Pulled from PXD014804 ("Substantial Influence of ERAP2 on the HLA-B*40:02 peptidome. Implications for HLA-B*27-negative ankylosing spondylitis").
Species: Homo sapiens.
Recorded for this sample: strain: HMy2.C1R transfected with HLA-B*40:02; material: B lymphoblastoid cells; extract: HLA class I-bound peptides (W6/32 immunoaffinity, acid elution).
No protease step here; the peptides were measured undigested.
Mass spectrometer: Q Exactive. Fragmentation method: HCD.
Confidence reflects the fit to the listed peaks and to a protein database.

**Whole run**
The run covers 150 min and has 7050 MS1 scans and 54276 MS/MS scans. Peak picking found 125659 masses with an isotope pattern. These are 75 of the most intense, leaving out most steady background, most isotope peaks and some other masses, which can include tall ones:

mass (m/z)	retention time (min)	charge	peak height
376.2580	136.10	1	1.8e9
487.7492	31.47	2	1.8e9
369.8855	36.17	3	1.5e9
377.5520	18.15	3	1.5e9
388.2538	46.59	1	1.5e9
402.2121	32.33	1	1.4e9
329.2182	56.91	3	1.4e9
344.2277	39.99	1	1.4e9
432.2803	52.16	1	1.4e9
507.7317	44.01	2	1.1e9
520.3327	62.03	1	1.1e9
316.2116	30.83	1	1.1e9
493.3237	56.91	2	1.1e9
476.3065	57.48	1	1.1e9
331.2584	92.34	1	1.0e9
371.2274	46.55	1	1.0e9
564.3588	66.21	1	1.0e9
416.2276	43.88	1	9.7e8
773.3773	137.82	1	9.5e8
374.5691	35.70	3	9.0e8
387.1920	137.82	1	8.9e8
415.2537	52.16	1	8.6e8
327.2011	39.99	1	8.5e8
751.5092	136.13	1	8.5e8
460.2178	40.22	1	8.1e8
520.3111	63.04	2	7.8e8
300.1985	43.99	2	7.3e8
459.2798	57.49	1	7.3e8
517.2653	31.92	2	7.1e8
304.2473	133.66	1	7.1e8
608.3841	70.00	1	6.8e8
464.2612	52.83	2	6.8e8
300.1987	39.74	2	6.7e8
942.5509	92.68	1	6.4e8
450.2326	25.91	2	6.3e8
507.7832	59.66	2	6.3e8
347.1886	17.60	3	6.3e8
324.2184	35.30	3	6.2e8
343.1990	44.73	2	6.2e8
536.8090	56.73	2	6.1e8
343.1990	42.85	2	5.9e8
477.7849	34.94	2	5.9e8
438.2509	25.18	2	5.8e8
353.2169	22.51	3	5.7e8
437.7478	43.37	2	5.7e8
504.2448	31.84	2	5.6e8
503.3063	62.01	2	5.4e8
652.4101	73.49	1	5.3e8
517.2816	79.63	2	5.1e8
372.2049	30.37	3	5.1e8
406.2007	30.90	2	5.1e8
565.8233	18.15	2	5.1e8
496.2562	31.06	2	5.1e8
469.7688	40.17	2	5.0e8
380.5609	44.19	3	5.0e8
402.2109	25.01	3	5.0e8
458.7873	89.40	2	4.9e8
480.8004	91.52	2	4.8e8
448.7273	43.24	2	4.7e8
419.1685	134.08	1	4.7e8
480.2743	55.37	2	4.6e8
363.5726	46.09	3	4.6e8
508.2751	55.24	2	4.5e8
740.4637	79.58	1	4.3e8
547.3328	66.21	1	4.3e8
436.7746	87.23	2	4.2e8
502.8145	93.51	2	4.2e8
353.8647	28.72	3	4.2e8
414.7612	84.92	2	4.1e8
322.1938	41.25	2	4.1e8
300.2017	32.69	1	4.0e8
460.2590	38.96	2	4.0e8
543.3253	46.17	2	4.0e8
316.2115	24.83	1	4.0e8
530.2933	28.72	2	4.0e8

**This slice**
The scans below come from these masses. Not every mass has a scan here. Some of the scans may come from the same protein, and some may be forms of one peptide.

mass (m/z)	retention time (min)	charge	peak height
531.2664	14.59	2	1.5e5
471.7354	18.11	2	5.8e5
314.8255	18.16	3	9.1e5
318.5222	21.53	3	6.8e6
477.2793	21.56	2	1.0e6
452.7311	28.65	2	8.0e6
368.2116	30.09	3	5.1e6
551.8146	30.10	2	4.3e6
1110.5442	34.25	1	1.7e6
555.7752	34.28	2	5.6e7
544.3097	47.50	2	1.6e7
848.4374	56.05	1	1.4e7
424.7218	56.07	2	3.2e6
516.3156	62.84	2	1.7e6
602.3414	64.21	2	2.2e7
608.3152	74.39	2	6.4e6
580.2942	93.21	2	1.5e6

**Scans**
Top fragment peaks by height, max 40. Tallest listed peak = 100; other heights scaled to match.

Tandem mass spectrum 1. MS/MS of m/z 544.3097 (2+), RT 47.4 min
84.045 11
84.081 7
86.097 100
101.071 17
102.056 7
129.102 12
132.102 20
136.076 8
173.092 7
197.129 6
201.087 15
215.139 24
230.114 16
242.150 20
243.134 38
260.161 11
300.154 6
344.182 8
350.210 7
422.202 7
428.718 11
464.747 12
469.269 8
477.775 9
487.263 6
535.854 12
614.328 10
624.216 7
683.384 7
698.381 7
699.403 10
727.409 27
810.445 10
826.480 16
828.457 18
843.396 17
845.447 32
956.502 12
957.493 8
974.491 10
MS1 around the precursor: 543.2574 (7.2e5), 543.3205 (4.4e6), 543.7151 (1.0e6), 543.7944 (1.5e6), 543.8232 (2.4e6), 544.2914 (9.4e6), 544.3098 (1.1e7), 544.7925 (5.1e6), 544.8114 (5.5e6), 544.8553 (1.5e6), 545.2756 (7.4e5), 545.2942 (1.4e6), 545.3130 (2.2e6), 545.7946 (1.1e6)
Assignment: VERQTITQL
Certainty: 90%
Close rivals: TENIRLTQI (10%)
Source protein: Centrosomal protein of 55 kDa (CEP55, Q53EZ4)
Fragment annotation, taking the likeliest candidate: 132.102: y1; 260.161: y2; 614.328: b5; 727.409: b6; 828.457: b7; 242.150: y2-18; 243.134: y2-17; 344.182: y3-17; 810.445: b7-18; 197.129: int(TI-18); 215.139: int(TI); 230.114: int(QT); 84.045: imm(E-18); 86.097: imm(L/I); 101.071: imm(Q); 102.056: imm(E)

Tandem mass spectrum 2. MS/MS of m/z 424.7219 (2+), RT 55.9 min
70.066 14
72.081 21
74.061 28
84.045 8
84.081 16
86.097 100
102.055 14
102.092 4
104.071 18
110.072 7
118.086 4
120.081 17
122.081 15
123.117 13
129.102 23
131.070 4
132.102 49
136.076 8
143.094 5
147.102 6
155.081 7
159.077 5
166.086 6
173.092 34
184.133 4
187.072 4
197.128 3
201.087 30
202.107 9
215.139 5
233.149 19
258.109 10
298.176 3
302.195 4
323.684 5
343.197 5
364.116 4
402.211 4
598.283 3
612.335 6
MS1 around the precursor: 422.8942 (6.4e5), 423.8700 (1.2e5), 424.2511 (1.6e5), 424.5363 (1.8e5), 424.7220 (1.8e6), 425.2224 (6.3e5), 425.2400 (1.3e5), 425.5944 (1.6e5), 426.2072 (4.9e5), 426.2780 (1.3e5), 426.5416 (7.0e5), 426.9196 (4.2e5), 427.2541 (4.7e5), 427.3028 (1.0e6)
Assignment: AEGLSGTTL
Certainty: 90%
Source protein: Prenylated Rab acceptor protein 1 (RABAC1, Q9UI14)
Fragment annotation: 132.102: y1; 233.149: y2; 201.087: b2; 258.109: b3; 215.139: y2-18; 598.283: b7-18; 173.092: a2; 159.077: int(GT); 187.072: int(EG); 74.061: imm(T); 84.045: imm(E-18); 86.097: imm(L/I); 102.055: imm(E)

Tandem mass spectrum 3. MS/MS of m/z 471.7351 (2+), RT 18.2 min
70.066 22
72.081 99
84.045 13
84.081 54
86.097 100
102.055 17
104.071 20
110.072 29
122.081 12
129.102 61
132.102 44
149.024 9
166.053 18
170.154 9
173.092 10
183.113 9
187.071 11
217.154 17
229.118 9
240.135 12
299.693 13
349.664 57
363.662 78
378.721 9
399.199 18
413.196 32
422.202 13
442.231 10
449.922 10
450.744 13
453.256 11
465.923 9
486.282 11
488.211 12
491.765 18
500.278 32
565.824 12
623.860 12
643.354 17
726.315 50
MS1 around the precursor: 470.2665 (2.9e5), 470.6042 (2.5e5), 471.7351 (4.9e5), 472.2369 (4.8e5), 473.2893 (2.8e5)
Assignment: SERDTHVV
Certainty: 90%
Source protein: WD repeat domain-containing protein 83 (WDR83, Q9BRX9)
Fragment annotation: 217.154: y2; 488.211: b4; 726.315: b6; 363.662: b6(2+); 413.196: b7(2+); 72.081: imm(V); 84.045: imm(E-18); 102.055: imm(E); 110.072: imm(H)

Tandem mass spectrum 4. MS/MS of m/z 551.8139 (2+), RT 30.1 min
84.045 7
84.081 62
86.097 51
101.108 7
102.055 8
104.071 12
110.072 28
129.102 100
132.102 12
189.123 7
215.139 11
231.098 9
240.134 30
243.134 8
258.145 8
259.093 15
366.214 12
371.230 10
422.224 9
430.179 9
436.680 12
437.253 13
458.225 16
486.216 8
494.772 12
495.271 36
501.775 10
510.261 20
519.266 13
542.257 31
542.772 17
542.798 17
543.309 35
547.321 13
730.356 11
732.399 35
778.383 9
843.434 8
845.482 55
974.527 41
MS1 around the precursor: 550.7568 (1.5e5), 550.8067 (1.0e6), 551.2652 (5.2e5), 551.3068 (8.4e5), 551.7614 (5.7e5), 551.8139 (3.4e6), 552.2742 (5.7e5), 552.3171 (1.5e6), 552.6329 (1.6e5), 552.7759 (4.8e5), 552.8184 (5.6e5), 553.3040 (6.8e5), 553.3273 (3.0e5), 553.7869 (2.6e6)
Assignment: KELGQTGTRL
Certainty: 99%
Source protein: Lipid droplet-regulating VLDL assembly factor AUP1 (AUP1, Q9Y679)
Fragment annotation: 132.102: y1; 547.321: y5; 732.399: y7; 845.482: y8; 974.527: y9; 258.145: b2; 371.230: b3; 240.134: b2-18; 101.108: a1; 84.045: imm(E-18); 84.081: imm(K-17); 86.097: imm(L/I); 102.055: imm(E)

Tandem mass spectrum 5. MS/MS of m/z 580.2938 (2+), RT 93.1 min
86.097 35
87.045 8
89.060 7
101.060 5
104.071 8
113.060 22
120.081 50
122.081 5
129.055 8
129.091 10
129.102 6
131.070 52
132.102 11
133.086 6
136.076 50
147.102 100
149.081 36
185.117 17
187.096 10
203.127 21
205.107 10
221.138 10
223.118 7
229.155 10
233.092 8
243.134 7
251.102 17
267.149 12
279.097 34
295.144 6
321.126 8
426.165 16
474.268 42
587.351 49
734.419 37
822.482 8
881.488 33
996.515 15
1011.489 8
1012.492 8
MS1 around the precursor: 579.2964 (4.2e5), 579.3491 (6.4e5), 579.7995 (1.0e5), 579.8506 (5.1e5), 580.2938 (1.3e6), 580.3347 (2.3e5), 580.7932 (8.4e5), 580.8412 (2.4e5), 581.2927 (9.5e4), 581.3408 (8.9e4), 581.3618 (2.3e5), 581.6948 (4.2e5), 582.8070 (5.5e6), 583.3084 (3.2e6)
Assignment: YDFFLGREL
Certainty: 50%
Close rivals: YDFFIGREL (50%)
Source protein: Delta(14)-sterol reductase TM7SF2 (TM7SF2, O76062) (or a close relative)
Fragment annotation, taking the likeliest candidate: 132.102: y1; 474.268: y4; 587.351: y5; 734.419: y6; 881.488: y7; 996.515: y8; 279.097: b2; 426.165: b3; 243.134: y2-18; 251.102: a2; 267.149: int(FF-28); 295.144: int(FF); 86.097: imm(L/I); 120.081: imm(F); 136.076: imm(Y)

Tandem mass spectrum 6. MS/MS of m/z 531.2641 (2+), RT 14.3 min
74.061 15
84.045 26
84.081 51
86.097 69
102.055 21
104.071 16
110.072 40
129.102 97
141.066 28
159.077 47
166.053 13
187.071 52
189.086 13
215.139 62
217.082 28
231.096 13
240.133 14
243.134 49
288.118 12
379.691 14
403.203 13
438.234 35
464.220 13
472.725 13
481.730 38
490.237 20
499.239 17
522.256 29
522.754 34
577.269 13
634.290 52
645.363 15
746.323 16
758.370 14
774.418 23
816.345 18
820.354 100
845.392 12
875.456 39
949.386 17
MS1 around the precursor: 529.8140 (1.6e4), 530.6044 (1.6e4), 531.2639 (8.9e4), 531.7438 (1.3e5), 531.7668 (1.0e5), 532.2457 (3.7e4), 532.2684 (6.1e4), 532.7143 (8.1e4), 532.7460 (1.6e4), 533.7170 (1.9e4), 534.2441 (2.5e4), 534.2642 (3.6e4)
Assignment: GETENREKV
Certainty: 99%
Source protein: Centrosomal protein of 55 kDa (CEP55, Q53EZ4)
Fragment annotation: 645.363: y5; 875.456: y7; 438.234: y7(2+); 187.071: b2; 288.118: b3; 816.345: b7; 472.725: b8(2+); 159.077: a2; 522.256: prec-18(2+); 522.754: prec-17(2+); 74.061: imm(T); 84.045: imm(E-18); 84.081: imm(K-17); 102.055: imm(E)

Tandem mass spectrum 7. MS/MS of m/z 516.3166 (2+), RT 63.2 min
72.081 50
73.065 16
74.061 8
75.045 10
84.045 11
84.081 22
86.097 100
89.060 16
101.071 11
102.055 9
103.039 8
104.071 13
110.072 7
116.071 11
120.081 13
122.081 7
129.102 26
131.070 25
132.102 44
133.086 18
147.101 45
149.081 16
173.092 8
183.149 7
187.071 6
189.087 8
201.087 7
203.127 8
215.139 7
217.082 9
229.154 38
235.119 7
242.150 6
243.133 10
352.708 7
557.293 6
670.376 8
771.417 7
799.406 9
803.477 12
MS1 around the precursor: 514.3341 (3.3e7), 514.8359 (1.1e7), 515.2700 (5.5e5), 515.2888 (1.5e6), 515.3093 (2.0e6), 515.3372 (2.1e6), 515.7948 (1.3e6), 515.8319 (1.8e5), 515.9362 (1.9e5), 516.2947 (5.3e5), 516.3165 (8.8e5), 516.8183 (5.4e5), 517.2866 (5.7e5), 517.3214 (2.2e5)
Assignment: not identified

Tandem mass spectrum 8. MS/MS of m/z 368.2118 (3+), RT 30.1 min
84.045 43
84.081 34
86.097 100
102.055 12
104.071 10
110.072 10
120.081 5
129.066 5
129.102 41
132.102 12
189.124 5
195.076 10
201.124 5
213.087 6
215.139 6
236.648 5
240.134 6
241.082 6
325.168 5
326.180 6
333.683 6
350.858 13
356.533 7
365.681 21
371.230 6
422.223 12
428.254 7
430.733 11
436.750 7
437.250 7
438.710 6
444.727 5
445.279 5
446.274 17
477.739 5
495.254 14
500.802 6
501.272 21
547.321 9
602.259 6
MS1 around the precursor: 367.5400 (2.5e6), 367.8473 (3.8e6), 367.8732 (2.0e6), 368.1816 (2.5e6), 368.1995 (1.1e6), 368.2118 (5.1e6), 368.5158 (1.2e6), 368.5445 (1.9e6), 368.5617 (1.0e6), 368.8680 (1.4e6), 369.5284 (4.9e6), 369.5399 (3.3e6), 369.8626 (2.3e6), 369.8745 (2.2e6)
The same neutral mass as scan 4, at another charge and at about the same time. Recurring here: scan 4's b3, y1 and y5.
Assignment: KELGQTGTRL
Certainty: 99%
Source protein: Lipid droplet-regulating VLDL assembly factor AUP1 (AUP1, Q9Y679)
Fragment annotation: 132.102: y1; 446.274: y4; 547.321: y5; 371.230: b3; 428.254: b4; 240.134: b2-18; 84.045: imm(E-18); 84.081: imm(K-17); 86.097: imm(L/I); 102.055: imm(E)

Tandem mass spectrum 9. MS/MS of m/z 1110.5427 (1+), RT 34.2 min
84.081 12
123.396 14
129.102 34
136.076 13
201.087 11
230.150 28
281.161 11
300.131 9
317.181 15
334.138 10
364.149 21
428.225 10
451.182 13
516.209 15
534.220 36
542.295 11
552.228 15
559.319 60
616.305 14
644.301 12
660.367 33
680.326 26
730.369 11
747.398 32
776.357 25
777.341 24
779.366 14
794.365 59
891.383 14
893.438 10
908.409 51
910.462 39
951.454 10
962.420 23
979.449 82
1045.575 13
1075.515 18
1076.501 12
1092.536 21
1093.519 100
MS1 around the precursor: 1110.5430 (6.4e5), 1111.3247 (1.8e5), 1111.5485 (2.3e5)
Assignment: AEYSTKNNAL
Certainty: 99%
Source protein: Signal peptidase complex subunit 3 (SPCS3, P61009)
Fragment annotation: 317.181: y3; 559.319: y5; 660.367: y6; 747.398: y7; 910.462: y8; 201.087: b2; 364.149: b3; 451.182: b4; 552.228: b5; 680.326: b6; 794.365: b7; 908.409: b8; 979.449: b9; 542.295: y5-17; 730.369: y7-17; 893.438: y8-17; 534.220: b5-18; 776.357: b7-18; 777.341: b7-17; 891.383: b8-17; 962.420: b9-17; 951.454: a9; 1092.536: prec-18; 1093.519: prec-17; 230.150: int(TK); 300.131: int(NNA); 428.225: int(KNNA); 84.081: imm(K-17); 136.076: imm(Y)

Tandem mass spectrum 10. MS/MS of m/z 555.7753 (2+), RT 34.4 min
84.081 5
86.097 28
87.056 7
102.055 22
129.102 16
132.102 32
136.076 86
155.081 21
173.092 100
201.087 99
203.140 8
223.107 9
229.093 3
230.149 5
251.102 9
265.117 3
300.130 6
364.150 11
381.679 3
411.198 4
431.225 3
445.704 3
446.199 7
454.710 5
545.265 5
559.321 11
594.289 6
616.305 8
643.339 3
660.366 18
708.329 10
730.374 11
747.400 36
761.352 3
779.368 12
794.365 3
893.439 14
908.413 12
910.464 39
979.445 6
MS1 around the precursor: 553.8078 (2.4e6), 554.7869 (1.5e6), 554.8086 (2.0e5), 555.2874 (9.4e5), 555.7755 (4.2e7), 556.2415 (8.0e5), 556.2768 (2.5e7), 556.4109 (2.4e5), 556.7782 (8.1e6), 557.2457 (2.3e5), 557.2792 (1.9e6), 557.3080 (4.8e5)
The same neutral mass as scan 9, in a different charge state and at about the same time. Recurring here: that scan's b3, b7, b8, b9, y5, y6, y7 and y8.
Assignment: AEYSTKNNAL
Certainty: 99%
Source protein: Signal peptidase complex subunit 3 (SPCS3, P61009)
Fragment annotation: 132.102: y1; 203.140: y2; 431.225: y4; 559.321: y5; 660.366: y6; 747.400: y7; 910.464: y8; 201.087: b2; 364.150: b3; 794.365: b7; 908.413: b8; 454.710: b8(2+); 979.445: b9; 643.339: y6-17; 730.374: y7-17; 893.439: y8-17; 445.704: b8-18(2+); 446.199: b8-17(2+); 173.092: a2; 223.107: int(YS-28); 229.093: int(NN); 230.149: int(TK); 251.102: int(YS); 300.130: int(NNA); 84.081: imm(K-17); 86.097: imm(L/I); 87.056: imm(N); 102.055: imm(E); 136.076: imm(Y)

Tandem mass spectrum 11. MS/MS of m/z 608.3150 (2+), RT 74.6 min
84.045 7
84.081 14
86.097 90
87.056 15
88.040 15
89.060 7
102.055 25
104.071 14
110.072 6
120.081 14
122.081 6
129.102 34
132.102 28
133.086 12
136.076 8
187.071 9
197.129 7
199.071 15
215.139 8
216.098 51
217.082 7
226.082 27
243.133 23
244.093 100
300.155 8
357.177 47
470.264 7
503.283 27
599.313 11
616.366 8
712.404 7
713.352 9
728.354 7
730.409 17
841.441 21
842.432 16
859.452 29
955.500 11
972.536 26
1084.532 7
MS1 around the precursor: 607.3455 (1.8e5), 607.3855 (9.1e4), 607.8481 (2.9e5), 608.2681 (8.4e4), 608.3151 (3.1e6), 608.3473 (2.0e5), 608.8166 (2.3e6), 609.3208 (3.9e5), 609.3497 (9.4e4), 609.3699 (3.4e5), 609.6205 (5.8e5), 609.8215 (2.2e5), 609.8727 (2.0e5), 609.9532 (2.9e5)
Assignment: NEIENLKNEL
Certainty: 99%
Source protein: Centromere-associated protein E (CENPE, Q02224)
Fragment annotation: 132.102: y1; 503.283: y4; 616.366: y5; 730.409: y6; 859.452: y7; 972.536: y8; 244.093: b2; 357.177: b3; 713.352: b6; 841.441: b7; 1084.532: b9; 243.133: y2-18; 712.404: y6-18; 842.432: y7-17; 226.082: b2-18; 87.056: a1; 216.098: a2; 599.313: prec-18(2+); 470.264: int(IENL); 84.045: imm(E-18); 84.081: imm(K-17); 86.097: imm(L/I); 102.055: imm(E)

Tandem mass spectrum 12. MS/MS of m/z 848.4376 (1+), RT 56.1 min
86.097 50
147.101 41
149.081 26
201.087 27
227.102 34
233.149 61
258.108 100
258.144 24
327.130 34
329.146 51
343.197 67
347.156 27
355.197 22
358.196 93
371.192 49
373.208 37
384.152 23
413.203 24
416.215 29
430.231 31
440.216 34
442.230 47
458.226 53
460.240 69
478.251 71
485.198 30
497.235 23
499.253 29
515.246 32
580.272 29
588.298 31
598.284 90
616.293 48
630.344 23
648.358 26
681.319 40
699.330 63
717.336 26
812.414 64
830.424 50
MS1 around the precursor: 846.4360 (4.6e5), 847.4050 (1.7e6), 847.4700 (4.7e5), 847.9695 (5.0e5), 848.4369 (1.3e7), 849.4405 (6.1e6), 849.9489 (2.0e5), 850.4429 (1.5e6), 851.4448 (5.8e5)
Same neutral mass as scan 2, at another charge and at about the same time. Recurring here: that scan's b2, b3 and y2.
Assignment: AEGLSGTTL
Certainty: 99%
Source protein: Prenylated Rab acceptor protein 1 (RABAC1, Q9UI14)
Fragment annotation: 233.149: y2; 478.251: y5; 648.358: y7; 201.087: b2; 258.108: b3; 371.192: b4; 458.226: b5; 515.246: b6; 616.293: b7; 717.336: b8; 373.208: y4-18; 460.240: y5-18; 630.344: y7-18; 440.216: b5-18; 497.235: b6-18; 598.284: b7-18; 699.330: b8-18; 343.197: a4; 430.231: a5; 588.298: a7; 830.424: prec-18; 258.144: int(GLS); 347.156: int(SGTT); 86.097: imm(L/I)

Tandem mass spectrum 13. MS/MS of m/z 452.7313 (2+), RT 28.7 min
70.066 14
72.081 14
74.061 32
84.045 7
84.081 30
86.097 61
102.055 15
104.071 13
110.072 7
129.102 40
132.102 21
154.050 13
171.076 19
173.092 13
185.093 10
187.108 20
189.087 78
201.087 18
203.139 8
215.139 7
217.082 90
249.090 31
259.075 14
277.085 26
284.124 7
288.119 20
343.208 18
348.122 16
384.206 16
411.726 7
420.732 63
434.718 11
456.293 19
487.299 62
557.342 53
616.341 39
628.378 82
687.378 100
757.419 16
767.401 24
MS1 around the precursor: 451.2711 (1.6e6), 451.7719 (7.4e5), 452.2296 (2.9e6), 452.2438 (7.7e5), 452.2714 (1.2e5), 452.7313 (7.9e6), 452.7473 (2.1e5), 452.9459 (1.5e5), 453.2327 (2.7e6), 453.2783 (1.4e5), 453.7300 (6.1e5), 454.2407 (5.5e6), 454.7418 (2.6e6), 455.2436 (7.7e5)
Assignment: M[Oxidation]EAAPRTL
Certainty: 98%
Source protein: T-box transcription factor TBX6 (TBX6, O95947)
Fragment annotation: 132.102: y1; 557.342: y5; 628.378: y6; 757.419: y7; 277.085: b2; 348.122: b3; 215.139: y2-18; 259.075: b2-18; 284.124: b3-64; 249.090: a2; 420.732: prec-64(2+); 70.066: imm(P); 74.061: imm(T); 84.045: imm(E-18); 86.097: imm(L/I); 102.055: imm(E)

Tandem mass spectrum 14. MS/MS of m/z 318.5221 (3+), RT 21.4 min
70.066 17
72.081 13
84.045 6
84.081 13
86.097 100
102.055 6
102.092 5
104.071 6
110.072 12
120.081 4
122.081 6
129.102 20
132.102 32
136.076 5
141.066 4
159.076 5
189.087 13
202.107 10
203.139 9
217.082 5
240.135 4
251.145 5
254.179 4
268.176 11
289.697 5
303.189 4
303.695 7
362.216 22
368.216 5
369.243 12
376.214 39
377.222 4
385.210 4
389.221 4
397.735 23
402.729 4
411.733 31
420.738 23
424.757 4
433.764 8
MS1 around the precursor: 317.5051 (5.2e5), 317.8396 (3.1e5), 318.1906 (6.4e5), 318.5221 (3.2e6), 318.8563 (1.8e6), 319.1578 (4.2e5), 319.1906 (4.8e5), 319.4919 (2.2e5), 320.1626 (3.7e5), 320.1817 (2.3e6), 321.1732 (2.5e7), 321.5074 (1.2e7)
Assignment: SEKRLHAL
Certainty: 99%
Source protein: E3 ubiquitin-protein ligase TM129 (TMEM129, A0AVI4)
Fragment annotation: 132.102: y1; 203.139: y2; 369.243: y6(2+); 433.764: y7(2+); 217.082: b2; 251.145: b4(2+); 376.214: b6(2+); 411.733: b7(2+); 424.757: y7-18(2+); 402.729: b7-18(2+); 189.087: a2; 84.045: imm(E-18); 84.081: imm(K-17); 86.097: imm(L/I); 102.055: imm(E); 110.072: imm(H)

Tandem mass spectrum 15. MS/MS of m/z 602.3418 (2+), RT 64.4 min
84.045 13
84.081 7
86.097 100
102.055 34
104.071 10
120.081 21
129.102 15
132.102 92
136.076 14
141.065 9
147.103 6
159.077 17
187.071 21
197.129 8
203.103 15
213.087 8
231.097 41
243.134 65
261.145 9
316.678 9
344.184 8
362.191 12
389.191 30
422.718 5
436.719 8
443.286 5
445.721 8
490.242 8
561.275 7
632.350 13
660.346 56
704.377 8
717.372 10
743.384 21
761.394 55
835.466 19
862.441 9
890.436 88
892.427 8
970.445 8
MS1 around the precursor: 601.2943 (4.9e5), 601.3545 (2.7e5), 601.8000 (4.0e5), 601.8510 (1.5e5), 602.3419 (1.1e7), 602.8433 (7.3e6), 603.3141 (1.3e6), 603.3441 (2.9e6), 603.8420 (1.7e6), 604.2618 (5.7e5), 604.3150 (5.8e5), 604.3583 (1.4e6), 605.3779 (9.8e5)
Assignment: no reliable match

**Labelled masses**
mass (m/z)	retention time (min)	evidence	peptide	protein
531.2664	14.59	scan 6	GETENREKV	CEP55
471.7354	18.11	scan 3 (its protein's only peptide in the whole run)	SERDTHVV	WDR83 (rests on one peptide)
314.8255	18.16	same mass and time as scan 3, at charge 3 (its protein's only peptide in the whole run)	SERDTHVV	WDR83 (rests on one peptide)
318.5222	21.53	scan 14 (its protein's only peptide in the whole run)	SEKRLHAL	TMEM129 (rests on one peptide)
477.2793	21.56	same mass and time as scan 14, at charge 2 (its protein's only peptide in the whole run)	SEKRLHAL	TMEM129 (rests on one peptide)
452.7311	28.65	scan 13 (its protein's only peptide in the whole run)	M[Oxidation]EAAPRTL	TBX6 (rests on one peptide)
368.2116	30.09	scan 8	KELGQTGTRL	AUP1
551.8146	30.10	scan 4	KELGQTGTRL	AUP1
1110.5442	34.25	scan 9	AEYSTKNNAL	SPCS3
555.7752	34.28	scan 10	AEYSTKNNAL	SPCS3
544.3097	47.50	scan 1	VERQTITQL	CEP55
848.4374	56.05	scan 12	AEGLSGTTL	RABAC1
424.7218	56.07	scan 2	AEGLSGTTL	RABAC1
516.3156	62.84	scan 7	unknown	-
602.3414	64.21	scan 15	unknown	-
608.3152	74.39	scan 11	NEIENLKNEL	CENPE
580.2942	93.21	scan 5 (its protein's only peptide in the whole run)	YDFFLGREL (I or L uncertain)	TM7SF2 (or a close relative) (rests on one peptide)

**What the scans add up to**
- Scans 1 and 6: 2 peptides of Centrosomal protein of 55 kDa (CEP55, Q53EZ4). These scans cover residues 250-258 and 414-422 of its 464 residues.